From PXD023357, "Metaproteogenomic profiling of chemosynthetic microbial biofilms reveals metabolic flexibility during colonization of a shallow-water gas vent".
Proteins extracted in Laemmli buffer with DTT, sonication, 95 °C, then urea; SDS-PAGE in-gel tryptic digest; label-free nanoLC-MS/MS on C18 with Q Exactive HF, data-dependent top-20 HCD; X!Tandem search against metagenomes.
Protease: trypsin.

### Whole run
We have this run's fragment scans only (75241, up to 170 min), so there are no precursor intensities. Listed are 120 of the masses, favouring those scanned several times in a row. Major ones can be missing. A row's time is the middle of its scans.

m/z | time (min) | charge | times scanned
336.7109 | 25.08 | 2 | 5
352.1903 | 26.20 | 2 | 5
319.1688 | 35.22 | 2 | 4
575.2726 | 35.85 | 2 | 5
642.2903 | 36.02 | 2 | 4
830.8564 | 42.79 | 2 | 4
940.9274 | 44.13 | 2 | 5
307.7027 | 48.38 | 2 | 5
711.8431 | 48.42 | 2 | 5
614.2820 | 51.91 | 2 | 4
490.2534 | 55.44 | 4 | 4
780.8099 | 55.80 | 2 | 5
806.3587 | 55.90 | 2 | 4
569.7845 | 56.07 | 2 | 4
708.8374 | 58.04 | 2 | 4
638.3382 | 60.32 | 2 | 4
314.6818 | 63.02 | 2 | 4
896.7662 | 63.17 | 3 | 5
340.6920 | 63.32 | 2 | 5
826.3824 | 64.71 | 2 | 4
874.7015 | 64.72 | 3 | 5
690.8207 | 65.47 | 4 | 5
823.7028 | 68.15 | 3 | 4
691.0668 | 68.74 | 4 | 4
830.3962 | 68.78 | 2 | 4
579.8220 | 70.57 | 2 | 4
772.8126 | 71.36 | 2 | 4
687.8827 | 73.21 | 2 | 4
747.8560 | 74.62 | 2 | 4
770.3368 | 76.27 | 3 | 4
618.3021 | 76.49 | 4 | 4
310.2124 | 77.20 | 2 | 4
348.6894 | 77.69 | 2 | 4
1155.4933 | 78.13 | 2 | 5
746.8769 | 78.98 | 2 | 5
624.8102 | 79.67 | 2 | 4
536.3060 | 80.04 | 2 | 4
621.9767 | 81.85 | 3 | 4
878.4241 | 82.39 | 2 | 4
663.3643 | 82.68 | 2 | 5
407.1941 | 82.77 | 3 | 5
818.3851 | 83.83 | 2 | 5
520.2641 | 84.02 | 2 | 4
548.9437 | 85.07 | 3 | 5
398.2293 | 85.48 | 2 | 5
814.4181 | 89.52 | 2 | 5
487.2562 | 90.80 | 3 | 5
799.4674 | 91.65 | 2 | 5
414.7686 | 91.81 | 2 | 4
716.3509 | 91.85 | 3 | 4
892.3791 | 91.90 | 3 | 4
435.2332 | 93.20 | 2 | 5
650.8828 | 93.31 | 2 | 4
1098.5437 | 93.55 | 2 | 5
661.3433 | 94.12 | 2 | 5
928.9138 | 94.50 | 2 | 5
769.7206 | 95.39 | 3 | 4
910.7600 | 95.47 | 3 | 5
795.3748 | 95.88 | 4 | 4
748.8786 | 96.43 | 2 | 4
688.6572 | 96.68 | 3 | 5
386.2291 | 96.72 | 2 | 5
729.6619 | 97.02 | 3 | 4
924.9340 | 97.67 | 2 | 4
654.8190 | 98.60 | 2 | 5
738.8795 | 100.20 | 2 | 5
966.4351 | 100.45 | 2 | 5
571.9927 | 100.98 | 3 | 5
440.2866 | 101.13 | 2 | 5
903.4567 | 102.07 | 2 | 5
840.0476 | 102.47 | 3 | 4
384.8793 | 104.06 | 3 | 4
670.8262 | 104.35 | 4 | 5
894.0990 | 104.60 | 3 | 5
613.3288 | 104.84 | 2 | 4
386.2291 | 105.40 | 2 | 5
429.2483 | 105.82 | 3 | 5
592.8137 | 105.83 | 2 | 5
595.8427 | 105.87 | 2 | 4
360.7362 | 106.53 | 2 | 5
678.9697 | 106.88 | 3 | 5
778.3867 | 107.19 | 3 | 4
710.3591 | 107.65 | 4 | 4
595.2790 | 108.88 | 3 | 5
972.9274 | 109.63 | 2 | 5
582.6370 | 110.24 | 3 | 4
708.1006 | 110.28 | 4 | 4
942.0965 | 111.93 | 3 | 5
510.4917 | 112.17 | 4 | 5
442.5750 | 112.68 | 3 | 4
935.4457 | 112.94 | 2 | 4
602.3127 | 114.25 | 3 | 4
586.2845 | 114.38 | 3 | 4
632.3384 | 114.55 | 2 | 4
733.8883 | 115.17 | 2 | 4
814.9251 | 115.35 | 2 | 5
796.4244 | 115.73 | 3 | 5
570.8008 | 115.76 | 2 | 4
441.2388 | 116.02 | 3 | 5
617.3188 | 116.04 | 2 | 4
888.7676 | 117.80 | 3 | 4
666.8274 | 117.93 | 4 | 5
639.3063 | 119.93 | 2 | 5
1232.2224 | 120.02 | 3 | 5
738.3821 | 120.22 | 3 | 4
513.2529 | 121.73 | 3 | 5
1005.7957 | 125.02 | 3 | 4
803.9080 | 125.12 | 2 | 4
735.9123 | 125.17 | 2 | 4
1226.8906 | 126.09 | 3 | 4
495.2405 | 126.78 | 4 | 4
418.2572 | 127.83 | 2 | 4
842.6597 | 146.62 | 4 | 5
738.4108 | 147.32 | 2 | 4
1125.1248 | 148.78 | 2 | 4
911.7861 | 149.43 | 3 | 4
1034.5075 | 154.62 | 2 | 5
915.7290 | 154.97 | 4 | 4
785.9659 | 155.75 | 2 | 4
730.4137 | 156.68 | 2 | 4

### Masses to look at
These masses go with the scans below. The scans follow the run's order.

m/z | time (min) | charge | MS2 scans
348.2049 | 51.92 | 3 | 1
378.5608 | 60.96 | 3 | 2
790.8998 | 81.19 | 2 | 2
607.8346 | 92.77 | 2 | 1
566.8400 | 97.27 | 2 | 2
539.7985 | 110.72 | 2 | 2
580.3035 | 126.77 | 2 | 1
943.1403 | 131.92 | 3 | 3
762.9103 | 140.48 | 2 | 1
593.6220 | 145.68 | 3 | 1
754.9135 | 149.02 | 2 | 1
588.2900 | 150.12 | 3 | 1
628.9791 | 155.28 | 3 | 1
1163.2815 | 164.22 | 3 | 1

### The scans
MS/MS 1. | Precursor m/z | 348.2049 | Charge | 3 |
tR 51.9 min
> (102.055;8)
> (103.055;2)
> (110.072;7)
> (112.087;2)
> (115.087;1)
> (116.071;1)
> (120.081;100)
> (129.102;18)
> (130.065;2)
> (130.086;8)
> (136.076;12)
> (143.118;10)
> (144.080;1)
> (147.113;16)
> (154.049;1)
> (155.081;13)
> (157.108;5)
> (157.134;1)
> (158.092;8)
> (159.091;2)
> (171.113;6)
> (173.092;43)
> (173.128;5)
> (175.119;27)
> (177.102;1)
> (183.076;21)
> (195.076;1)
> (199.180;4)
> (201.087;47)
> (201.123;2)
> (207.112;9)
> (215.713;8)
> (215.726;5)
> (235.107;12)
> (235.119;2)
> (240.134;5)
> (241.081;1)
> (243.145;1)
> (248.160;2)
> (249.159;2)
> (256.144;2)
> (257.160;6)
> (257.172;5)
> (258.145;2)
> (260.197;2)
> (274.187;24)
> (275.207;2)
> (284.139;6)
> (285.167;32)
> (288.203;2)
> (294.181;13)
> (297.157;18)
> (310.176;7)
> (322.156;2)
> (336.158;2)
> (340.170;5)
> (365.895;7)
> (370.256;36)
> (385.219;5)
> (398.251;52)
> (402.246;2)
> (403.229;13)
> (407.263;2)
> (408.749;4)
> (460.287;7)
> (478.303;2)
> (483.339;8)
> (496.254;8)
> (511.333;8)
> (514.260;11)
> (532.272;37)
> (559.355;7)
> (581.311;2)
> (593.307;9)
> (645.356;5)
Fragment assignments: no ion series assigned
Assignment: no peptide assigned

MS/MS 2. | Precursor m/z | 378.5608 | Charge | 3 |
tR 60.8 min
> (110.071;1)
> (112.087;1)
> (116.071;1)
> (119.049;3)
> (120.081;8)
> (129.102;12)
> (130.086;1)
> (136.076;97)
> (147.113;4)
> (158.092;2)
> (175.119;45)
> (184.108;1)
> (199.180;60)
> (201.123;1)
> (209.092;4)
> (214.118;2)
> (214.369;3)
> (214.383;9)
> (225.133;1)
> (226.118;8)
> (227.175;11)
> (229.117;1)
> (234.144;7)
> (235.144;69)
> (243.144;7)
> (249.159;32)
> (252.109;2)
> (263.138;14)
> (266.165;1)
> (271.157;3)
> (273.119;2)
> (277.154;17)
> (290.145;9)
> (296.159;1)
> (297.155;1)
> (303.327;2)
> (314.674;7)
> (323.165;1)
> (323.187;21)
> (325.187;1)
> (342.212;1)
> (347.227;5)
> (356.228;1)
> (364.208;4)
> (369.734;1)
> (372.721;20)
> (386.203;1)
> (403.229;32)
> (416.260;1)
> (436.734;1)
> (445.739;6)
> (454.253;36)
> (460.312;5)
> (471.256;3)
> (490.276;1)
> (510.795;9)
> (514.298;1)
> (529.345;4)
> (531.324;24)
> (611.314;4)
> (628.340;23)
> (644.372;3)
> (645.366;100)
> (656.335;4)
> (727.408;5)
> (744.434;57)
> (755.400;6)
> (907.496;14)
Fragment assignments:
- 175.119: y1 +R
- 290.145: y2 +D
- 403.229: y3 +L
- 531.324: y4 +K
- 266.165: y4²⁺
- 645.366: y5 +N
- 323.187: y5²⁺
- 744.434: y6 +V
- 372.721: y6²⁺
- 907.496: y7 +Y
- 454.253: y7²⁺
- 510.795: y8²⁺ +I
- 227.175: b2 +II
- 158.092: y1-NH3
- 273.119: y2-NH3
- 386.203: y3-NH3
- 514.298: y4-NH3
- 628.340: y5-NH3
- 314.674: y5-NH3²⁺
- 727.408: y6-NH3
- 364.208: y6-NH3²⁺
- 445.739: y7-NH3²⁺
- 199.180: a2
- 201.123: internal LD-CO
- 214.118: internal VN
- 229.117: internal LD
- 235.144: internal YV-CO
- 243.144: internal NK
- 249.159: internal IY-CO
- 263.138: internal YV
- 277.154: internal IY
- 342.212: internal VNK
- 356.228: internal NKL
- 471.256: internal NKLD
- 112.087: R-NH3 immonium
- 136.076: Y immonium
Assignment: IIYVNKLDR, 99%

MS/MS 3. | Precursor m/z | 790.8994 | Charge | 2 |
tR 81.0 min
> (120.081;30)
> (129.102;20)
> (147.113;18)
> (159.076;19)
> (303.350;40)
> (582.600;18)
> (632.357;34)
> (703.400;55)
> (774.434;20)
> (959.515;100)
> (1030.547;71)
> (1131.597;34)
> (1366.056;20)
Fragment assignments:
- 147.113: y1 +K
- 632.357: y6
- 703.400: y7 +A
- 774.434: y8 +A
- 959.515: y10 +GQ
- 1030.547: y11 +A
- 1131.597: y12 +T
- 159.076: b2 +SA
- 129.102: y1-H2O
- 120.081: F immonium
Assignment: SASGFTAGQAAVSVEAK, 99%

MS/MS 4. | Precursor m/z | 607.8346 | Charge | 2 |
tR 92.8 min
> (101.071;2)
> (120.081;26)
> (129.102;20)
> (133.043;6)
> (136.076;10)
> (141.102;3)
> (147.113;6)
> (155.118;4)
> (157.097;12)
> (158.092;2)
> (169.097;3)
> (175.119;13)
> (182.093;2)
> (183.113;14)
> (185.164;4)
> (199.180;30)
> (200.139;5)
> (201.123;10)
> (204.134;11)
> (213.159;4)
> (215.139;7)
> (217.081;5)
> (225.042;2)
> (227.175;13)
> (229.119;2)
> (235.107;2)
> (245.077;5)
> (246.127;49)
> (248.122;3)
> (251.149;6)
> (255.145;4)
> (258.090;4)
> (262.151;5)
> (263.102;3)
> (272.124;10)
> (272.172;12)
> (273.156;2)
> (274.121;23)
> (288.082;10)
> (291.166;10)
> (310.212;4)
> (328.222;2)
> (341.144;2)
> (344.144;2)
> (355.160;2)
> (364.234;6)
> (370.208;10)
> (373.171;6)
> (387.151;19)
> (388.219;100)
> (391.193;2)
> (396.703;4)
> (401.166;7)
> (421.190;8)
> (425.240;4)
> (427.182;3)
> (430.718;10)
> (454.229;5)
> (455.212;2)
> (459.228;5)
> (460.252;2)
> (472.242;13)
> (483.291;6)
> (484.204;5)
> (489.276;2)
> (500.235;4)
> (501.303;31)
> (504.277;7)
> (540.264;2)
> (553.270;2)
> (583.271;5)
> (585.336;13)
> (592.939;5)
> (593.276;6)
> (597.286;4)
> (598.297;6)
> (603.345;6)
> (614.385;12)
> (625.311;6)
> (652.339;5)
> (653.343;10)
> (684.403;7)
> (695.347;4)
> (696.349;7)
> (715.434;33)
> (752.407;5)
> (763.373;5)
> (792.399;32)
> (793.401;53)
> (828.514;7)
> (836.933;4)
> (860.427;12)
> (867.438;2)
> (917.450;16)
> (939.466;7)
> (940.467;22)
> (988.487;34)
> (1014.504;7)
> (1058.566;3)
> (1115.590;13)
Fragment assignments:
- 147.113: y1 +K
- 204.134: y2 +G
- 291.166: y3 +S
- 388.219: y4 +P
- 501.303: y5 +L
- 614.385: y6 +I
- 715.434: y7 +T
- 828.514: y8 +I
- 1058.566: y10 +DD
- 1115.590: y11 +G
- 157.097: b2 +VG
- 272.124: b3 +D
- 387.151: b4 +D
- 500.235: b5 +I
- 273.156: y3-H2O
- 370.208: y4-H2O
- 483.291: y5-H2O
- 583.271: b6-H2O
- 696.349: b7-H2O
- 129.102: a2
- 472.242: a5
- 288.082: internal GDD
- 310.212: internal ITI-H2O
- 328.222: internal ITI
- 344.144: internal DDI
- 401.166: internal GDDI
Assignment: VGDDITILPSGK, 99%

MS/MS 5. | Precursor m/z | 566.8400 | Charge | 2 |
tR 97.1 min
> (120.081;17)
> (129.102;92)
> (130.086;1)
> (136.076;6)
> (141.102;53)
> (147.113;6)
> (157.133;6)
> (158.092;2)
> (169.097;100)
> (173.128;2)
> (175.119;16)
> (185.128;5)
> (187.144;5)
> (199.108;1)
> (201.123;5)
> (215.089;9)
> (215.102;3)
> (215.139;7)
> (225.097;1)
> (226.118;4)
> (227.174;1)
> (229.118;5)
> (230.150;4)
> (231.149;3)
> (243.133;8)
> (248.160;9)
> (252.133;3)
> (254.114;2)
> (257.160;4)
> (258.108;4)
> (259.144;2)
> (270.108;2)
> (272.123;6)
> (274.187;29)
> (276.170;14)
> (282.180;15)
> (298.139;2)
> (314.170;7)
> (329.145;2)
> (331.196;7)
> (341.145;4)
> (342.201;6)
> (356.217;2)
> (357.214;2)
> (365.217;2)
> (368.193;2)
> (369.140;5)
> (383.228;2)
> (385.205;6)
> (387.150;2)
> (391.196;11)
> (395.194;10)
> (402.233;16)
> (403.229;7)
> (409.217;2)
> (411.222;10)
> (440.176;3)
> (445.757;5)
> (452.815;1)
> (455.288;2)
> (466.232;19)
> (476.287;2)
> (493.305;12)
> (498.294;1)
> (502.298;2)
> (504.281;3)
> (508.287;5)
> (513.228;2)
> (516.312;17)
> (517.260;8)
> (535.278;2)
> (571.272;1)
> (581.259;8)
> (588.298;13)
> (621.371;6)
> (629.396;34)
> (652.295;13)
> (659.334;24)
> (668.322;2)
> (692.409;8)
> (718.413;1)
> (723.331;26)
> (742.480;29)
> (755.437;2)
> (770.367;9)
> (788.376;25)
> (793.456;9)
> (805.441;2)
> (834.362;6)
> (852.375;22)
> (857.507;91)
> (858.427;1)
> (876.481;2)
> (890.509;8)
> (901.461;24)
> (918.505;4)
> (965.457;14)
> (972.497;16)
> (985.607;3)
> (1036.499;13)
Fragment assignments: no ion series assigned
Assignment: no peptide assigned

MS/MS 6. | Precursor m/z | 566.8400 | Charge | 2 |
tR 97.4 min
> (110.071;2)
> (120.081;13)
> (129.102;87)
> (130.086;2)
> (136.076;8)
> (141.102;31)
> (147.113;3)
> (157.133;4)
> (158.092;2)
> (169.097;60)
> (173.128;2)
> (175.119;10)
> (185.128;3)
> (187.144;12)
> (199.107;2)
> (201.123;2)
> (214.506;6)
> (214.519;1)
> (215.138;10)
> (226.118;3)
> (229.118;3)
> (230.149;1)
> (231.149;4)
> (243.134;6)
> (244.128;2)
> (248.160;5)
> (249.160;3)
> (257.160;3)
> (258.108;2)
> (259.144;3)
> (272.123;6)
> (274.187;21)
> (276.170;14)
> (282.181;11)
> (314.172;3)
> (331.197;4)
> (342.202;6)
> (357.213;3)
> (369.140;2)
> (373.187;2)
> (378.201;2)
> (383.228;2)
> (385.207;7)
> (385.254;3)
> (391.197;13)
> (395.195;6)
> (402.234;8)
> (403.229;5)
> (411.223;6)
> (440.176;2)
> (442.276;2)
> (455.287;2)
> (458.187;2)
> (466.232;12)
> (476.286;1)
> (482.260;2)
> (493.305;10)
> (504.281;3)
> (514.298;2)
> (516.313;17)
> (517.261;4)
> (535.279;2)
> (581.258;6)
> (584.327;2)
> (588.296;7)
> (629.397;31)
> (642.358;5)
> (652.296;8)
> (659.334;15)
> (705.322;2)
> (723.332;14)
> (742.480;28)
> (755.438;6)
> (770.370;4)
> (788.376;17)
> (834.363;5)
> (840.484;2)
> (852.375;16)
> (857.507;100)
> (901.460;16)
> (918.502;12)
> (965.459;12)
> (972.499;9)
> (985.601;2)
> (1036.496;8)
Fragment assignments: no ion series assigned
Assignment: unknown

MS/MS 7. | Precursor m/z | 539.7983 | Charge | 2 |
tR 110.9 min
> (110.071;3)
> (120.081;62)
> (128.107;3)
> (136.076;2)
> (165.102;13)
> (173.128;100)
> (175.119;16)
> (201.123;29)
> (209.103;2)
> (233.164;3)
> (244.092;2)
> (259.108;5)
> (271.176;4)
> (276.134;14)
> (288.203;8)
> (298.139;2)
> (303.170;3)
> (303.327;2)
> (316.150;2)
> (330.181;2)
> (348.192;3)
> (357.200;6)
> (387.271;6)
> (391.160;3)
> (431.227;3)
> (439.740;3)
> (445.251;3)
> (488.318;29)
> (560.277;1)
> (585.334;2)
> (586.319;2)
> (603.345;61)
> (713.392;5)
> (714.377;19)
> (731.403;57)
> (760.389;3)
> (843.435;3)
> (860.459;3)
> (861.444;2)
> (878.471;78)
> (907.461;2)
Fragment assignments:
- 175.119: y1 +R
- 288.203: y2 +I
- 387.271: y3 +V
- 488.318: y4 +T
- 603.345: y5 +D
- 731.403: y6 +Q
- 878.471: y7 +F
- 439.740: y7²⁺
- 201.123: b2 +SL
- 348.192: b3 +F
- 271.176: y2-NH3
- 585.334: y5-H2O
- 586.319: y5-NH3
- 713.392: y6-H2O
- 714.377: y6-NH3
- 357.200: y6-H2O²⁺
- 860.459: y7-H2O
- 861.444: y7-NH3
- 431.227: y7-NH3²⁺
- 330.181: b3-H2O
- 173.128: a2
- 244.092: internal QD
- 276.134: internal FQ
- 298.139: internal DTV-H2O
- 316.150: internal DTV
- 391.160: internal FQD
- 120.081: F immonium
Assignment: SLFQDTVIR, 99%

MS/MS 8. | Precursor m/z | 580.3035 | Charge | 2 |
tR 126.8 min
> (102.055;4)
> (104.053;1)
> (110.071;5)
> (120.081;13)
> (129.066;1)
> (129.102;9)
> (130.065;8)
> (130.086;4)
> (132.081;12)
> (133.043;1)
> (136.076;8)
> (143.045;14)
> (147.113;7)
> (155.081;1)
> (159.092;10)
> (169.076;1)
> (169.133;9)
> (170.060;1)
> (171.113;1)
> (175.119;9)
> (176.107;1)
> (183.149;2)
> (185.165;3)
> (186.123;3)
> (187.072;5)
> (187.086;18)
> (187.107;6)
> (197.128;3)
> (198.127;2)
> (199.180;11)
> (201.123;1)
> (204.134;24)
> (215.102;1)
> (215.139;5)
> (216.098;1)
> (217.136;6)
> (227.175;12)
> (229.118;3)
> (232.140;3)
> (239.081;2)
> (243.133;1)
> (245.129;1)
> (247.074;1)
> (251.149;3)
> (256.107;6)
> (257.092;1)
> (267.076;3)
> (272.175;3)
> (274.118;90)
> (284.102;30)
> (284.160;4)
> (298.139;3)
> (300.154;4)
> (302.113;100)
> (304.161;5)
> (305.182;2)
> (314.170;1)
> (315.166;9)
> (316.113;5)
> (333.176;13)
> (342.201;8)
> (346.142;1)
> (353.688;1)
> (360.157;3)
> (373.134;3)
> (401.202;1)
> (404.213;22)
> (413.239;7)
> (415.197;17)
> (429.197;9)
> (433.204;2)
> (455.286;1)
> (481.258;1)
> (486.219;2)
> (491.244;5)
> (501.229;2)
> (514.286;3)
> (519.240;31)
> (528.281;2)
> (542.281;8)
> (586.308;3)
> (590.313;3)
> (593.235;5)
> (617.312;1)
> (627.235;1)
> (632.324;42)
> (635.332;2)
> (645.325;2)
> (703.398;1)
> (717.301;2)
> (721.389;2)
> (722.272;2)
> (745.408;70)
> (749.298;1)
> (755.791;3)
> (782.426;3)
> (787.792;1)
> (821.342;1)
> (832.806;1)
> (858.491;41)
Fragment assignments:
- 147.113: y1 +K
- 204.134: y2 +G
- 333.176: y3 +E
- 404.213: y4 +A
- 519.240: y5 +D
- 632.324: y6 +I
- 745.408: y7 +L
- 858.491: y8 +I
- 302.113: b2 +DW
- 415.197: b3 +I
- 528.281: b4 +L
- 129.102: y1-H2O
- 130.086: y1-NH3
- 186.123: y2-H2O
- 187.107: y2-NH3
- 315.166: y3-H2O
- 501.229: y5-H2O
- 284.102: b2-H2O
- 274.118: a2
- 187.072: internal DA
- 199.180: internal IL-CO
- 201.123: internal ID-CO
- 227.175: internal IL
- 229.118: internal ID
- 300.154: internal IDA
- 316.113: internal DAE
- 342.201: internal LID
- 373.134: internal DAEG
- 413.239: internal LIDA
- 429.197: internal IDAE
- 455.286: internal ILID
- 102.055: E immonium
- 159.092: W immonium
Assignment: DWILIDAEGK, 99%

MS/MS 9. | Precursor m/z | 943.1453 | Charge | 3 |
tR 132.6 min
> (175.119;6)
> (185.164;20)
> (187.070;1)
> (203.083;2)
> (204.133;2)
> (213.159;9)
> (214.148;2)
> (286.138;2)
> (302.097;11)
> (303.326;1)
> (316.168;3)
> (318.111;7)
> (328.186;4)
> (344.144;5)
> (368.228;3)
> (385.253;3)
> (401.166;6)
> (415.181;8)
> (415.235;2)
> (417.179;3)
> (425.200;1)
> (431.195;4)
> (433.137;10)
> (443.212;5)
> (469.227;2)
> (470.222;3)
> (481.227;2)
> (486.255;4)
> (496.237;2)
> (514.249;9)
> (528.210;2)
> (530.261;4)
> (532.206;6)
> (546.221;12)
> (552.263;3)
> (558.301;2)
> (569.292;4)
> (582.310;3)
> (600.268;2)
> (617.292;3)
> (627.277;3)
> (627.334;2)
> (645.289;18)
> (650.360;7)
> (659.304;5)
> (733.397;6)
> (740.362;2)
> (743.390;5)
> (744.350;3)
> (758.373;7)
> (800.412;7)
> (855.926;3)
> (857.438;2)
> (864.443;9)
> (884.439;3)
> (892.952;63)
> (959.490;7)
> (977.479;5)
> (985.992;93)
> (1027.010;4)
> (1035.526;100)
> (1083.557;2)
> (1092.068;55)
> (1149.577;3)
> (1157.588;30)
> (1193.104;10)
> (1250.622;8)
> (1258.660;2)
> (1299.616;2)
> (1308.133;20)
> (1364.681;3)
Fragment assignments:
- 175.119: y1 +R
- 385.253: y3 +PI
- 733.397: y6 +QGY
- 959.490: y8 +PE
- 558.301: y9²⁺ +R
- 650.360: y11²⁺ +AL
- 743.390: y13²⁺ +GE
- 800.412: y14²⁺ +N
- 864.443: y15²⁺ +Q
- 892.952: y16²⁺ +G
- 985.992: y17²⁺ +W
- 1035.526: y18²⁺ +V
- 1092.068: y19²⁺ +I
- 1157.588: y20²⁺ +M
- 1193.104: y21²⁺ +A
- 1250.622: y22²⁺ +D
- 1308.133: y23²⁺ +D
- 1364.681: y24²⁺ +L
- 213.159: b2 +VL
- 328.186: b3 +D
- 443.212: b4 +D
- 514.249: b5 +A
- 645.289: b6 +M
- 758.373: b7 +I
- 857.438: b8 +V
- 368.228: y3-NH3
- 855.926: y15-NH3²⁺
- 884.439: y16-NH3²⁺
- 977.479: y17-NH3²⁺
- 1027.010: y18-NH3²⁺
- 1083.557: y19-NH3²⁺
- 1299.616: y23-NH3²⁺
- 425.200: b4-H2O
- 496.237: b5-H2O
- 627.277: b6-H2O
- 740.362: b7-H2O
- 185.164: a2
- 486.255: a5
- 617.292: a6
- 187.070: internal DA
- 203.083: internal AM
- 302.097: internal DDA
- 316.168: internal AMI
- 318.111: internal DAM
- 344.144: internal LDD
- 415.181: internal LDDA
- 415.235: internal AMIV
- 431.195: internal DAMI
- 433.137: internal DDAM
Assignment: VLDDAMIVWGQNGEALRPEQGYPIR, 99%

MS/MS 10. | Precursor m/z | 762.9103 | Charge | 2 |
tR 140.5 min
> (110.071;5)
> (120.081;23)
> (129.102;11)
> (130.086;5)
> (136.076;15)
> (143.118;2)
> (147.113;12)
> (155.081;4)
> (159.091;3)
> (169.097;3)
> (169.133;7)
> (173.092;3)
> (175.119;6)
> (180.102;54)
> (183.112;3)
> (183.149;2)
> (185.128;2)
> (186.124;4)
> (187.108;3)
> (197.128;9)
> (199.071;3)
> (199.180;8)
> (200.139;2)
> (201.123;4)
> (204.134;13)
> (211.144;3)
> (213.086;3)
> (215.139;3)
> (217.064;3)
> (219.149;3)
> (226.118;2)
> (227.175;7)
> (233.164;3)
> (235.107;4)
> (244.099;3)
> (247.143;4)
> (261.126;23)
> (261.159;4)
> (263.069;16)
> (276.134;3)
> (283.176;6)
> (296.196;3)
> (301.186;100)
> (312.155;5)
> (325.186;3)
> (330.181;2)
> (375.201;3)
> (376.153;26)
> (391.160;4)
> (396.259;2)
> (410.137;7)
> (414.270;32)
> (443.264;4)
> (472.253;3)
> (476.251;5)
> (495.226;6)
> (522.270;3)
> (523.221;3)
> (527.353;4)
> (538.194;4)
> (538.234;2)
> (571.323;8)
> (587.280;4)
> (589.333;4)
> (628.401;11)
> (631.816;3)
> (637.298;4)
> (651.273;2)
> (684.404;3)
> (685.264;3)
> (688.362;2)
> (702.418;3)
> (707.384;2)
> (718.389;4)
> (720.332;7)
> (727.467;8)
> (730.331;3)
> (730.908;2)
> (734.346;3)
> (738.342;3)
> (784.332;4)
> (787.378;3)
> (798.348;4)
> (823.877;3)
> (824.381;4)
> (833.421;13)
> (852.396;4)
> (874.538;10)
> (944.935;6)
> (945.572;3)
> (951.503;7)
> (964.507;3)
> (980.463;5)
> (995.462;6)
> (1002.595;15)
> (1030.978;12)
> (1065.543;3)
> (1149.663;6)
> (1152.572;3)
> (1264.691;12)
Fragment assignments:
- 147.113: y1 +K
- 204.134: y2 +G
- 301.186: y3 +P
- 414.270: y4 +L
- 527.353: y5 +I
- 628.401: y6 +T
- 727.467: y7 +V
- 874.538: y8 +F
- 945.572: y9 +A
- 1002.595: y10 +G
- 1149.663: y11 +F
- 1264.691: y12 +D
- 261.126: b2 +LM[Oxidation]
- 376.153: b3 +D
- 523.221: b4 +F
- 651.273: b6 +GA
- 798.348: b7 +F
- 129.102: y1-H2O
- 130.086: y1-NH3
- 186.124: y2-H2O
- 187.108: y2-NH3
- 283.176: y3-H2O
- 396.259: y4-H2O
- 197.128: b2-CH4SO
- 312.155: b3-CH4SO
- 587.280: b6-CH4SO
- 734.346: b7-CH4SO
- 833.421: b8-CH4SO
- 495.226: a4
- 730.908: parent-CH4SO²⁺
- 155.081: internal PG
- 183.112: internal VT-H2O
- 183.149: internal LP-CO
- 199.180: internal IL-CO
- 201.123: internal VT
- 211.144: internal LP
- 215.139: internal TI
- 219.149: internal FV-CO
- 227.175: internal IL
- 247.143: internal FV
- 263.069: internal M[Oxidation]D
- 276.134: internal FGA
- 375.201: internal GAFV
- 391.160: internal DFGA
- 410.137: internal M[Oxidation]DF
- 120.081: F immonium
Assignment: LM[Oxidation]DFGAFVTILPGK, 50% or IM[Oxidation]DFGAFVTILPGK, 50%
The I/L forms fit the peaks equally well.

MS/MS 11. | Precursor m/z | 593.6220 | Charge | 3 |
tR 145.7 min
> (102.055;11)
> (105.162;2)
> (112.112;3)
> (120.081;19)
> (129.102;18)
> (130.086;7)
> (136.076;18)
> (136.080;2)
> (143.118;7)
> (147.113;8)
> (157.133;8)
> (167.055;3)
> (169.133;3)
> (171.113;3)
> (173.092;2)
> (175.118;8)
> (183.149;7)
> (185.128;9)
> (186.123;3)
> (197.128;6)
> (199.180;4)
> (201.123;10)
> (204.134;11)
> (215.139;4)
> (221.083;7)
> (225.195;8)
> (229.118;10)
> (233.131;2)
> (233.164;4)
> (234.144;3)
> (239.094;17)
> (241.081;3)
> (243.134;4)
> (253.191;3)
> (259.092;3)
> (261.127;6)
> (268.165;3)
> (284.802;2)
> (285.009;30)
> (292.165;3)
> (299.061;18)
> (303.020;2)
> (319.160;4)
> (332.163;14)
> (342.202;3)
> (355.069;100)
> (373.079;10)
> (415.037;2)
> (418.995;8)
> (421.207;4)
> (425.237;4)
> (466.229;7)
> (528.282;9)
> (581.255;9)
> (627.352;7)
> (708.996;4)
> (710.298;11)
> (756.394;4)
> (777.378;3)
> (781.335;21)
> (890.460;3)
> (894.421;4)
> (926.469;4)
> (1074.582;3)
Fragment assignments:
- 147.113: y1 +K
- 204.134: y2 +G
- 319.160: y3 +D
- 466.229: y4 +F
- 581.255: y5 +D
- 710.298: y6 +E
- 781.335: y7 +A
- 894.421: y8 +L
- 261.127: b2 +M[Oxidation]I
- 332.163: b3 +A
- 528.282: b5 +PV
- 627.352: b6 +V
- 756.394: b7 +E
- 129.102: y1-H2O
- 130.086: y1-NH3
- 186.123: y2-H2O
- 197.128: b2-CH4SO
- 268.165: b3-CH4SO
- 233.131: a2
- 425.237: internal PVVE
- 102.055: E immonium
- 120.081: F immonium
Assignment: M[Oxidation]IAPVVEELAEDFDGK, 99%

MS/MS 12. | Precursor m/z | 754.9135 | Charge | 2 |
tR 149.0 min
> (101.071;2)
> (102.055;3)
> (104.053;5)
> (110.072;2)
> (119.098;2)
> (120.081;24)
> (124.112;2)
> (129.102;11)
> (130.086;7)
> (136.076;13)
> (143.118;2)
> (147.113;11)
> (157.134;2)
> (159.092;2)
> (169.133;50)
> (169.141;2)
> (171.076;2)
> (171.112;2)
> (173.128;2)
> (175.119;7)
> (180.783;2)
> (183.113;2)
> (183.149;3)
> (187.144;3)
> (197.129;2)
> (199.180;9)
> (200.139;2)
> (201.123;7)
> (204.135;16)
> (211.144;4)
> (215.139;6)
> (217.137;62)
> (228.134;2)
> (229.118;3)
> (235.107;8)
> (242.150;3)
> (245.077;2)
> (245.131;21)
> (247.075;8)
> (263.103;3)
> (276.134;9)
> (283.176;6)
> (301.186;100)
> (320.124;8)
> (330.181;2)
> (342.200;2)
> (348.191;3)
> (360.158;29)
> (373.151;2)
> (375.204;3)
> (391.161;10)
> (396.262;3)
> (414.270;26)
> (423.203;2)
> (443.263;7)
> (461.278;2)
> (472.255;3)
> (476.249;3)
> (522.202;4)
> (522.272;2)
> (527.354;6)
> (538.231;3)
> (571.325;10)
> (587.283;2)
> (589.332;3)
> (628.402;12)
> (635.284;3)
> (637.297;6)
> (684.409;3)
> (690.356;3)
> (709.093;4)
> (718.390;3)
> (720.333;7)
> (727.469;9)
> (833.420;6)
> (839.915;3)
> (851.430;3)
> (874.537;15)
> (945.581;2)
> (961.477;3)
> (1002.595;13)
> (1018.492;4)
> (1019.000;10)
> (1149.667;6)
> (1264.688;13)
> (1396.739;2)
Fragment assignments:
- 147.113: y1 +K
- 204.135: y2 +G
- 301.186: y3 +P
- 414.270: y4 +L
- 527.354: y5 +I
- 628.402: y6 +T
- 727.469: y7 +V
- 874.537: y8 +F
- 945.581: y9 +A
- 1002.595: y10 +G
- 1149.667: y11 +F
- 1264.688: y12 +D
- 245.131: b2 +LM
- 360.158: b3 +D
- 635.284: b6 +FGA
- 129.102: y1-H2O
- 130.086: y1-NH3
- 283.176: y3-H2O
- 396.262: y4-H2O
- 217.137: a2
- 173.128: internal VT-CO
- 183.113: internal VT-H2O
- 183.149: internal LP-CO
- 187.144: internal TI-CO
- 197.129: internal TI-H2O
- 201.123: internal VT
- 211.144: internal LP
- 215.139: internal TI
- 235.107: internal DF-CO
- 247.075: internal MD
- 263.103: internal DF
- 276.134: internal FGA
- 320.124: internal DFG
- 330.181: internal FVT-H2O
- 348.191: internal FVT
- 375.204: internal GAFV
- 391.161: internal DFGA
- 423.203: internal FGAF
- 461.278: internal FVTI
- 104.053: M immonium
- 120.081: F immonium
Assignment: LMDFGAFVTILPGK, 50% or IMDFGAFVTILPGK, 50%
The I/L forms fit the peaks equally well.

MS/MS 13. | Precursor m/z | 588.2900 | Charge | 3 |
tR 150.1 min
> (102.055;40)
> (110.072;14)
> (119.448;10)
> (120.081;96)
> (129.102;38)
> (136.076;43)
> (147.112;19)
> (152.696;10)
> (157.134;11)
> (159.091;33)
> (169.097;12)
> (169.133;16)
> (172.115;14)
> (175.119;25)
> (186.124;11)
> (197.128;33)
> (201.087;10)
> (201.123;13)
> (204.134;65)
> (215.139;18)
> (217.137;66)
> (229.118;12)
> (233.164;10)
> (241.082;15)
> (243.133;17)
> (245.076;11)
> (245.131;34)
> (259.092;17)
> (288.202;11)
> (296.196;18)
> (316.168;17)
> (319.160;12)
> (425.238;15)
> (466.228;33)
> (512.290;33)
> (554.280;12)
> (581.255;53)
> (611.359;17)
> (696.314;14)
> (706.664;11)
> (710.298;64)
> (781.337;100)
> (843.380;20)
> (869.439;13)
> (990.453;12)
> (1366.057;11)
Relative to scan 11, this peptide measures about 16.00 Da lighter. Shared peaks include scan 11's y1, y2, y3, y4, y5, y6 and y7. Shifted by that mass: scan 11's b2 to 245.131, b3 to 316.168, b5 to 512.290, b6 to 611.359.
Fragment assignments:
- 147.112: y1 +K
- 204.134: y2 +G
- 319.160: y3 +D
- 466.228: y4 +F
- 581.255: y5 +D
- 710.298: y6 +E
- 781.337: y7 +A
- 245.131: b2 +MI
- 316.168: b3 +A
- 512.290: b5 +PV
- 611.359: b6 +V
- 869.439: b8 +EE
- 129.102: y1-H2O
- 186.124: y2-H2O
- 217.137: a2
- 169.097: internal AP
- 169.133: internal PV-CO
- 197.128: internal PV
- 201.087: internal AE
- 201.123: internal VE-CO
- 215.139: internal EL-CO
- 229.118: internal VE
- 241.082: internal EE-H2O
- 243.133: internal EL
- 245.076: internal ED
- 259.092: internal EE
- 296.196: internal PVV
- 425.238: internal PVVE
- 554.280: internal PVVEE
- 102.055: E immonium
- 120.081: F immonium
Assignment: MIAPVVEELAEDFDGK, 99%

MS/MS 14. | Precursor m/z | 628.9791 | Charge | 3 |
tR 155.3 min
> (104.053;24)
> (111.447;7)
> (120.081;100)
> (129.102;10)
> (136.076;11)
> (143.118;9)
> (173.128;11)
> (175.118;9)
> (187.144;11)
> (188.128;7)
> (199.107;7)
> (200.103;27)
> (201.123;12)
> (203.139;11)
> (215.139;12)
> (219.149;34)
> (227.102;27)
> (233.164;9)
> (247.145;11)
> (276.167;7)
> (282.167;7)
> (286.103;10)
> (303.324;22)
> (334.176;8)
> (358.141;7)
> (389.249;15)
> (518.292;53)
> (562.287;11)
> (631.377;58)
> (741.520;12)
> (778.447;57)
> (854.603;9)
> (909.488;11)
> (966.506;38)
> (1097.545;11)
Fragment assignments:
- 175.118: y1 +R
- 276.167: y2 +T
- 389.249: y3 +L
- 518.292: y4 +E
- 631.377: y5 +L
- 778.447: y6 +F
- 909.488: y7 +M
- 966.506: y8 +G
- 1097.545: y9 +M
- 247.145: b2 +FV
- 334.176: b3 +S
- 562.287: b5 +ID
- 219.149: a2
- 173.128: internal SI-CO
- 187.144: internal LT-CO
- 199.107: internal PE-CO
- 201.123: internal SI
- 215.139: internal LT
- 227.102: internal PE
- 358.141: internal PEM
- 104.053: M immonium
- 120.081: F immonium
Assignment: FVSIDPEMGMFLELTR, 99%

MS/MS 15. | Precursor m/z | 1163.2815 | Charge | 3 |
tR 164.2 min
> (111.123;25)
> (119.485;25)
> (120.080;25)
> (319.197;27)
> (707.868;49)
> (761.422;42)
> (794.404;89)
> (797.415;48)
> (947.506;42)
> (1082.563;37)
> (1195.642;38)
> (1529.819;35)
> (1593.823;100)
Fragment assignments:
- 319.197: y3 +ATK
- 794.404: y8
- 1593.823: y15
- 797.415: y15²⁺
- 1082.563: b10
- 1195.642: b11 +L
- 761.422: b14²⁺ +LNV
- 1529.819: y15-CH4SO
- 120.080: F immonium
Assignment: LPGRDELLGMLLNVWNAPVQNFTIGM[Oxidation]SALATK as its M+2 isotope, 50% or LPGRDELLGMLLNVWN[Deamidated]APVQNFTIGM[Oxidation]SALATK as its M+1 isotope, 5%
The 1 Da shift has two readings: isotope or deamidation.

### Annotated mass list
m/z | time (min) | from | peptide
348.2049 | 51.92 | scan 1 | not assigned
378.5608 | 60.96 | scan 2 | IIYVNKLDR
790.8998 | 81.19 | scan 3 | SASGFTAGQAAVSVEAK
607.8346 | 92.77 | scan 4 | VGDDITILPSGK
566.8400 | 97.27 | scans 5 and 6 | not assigned
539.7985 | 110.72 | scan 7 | SLFQDTVIR
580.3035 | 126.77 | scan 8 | DWILIDAEGK
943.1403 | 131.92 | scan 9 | VLDDAMIVWGQNGEALRPEQGYPIR
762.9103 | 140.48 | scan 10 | LM[Oxidation]DFGAFVTILPGK (I or L uncertain)
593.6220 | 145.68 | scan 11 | M[Oxidation]IAPVVEELAEDFDGK
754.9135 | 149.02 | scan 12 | LMDFGAFVTILPGK (I or L uncertain)
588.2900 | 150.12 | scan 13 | MIAPVVEELAEDFDGK
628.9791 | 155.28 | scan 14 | FVSIDPEMGMFLELTR
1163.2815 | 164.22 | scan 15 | LPGRDELLGMLLNVWNAPVQNFTIGM[Oxidation]SALATK as its M+2 isotope (uncertain)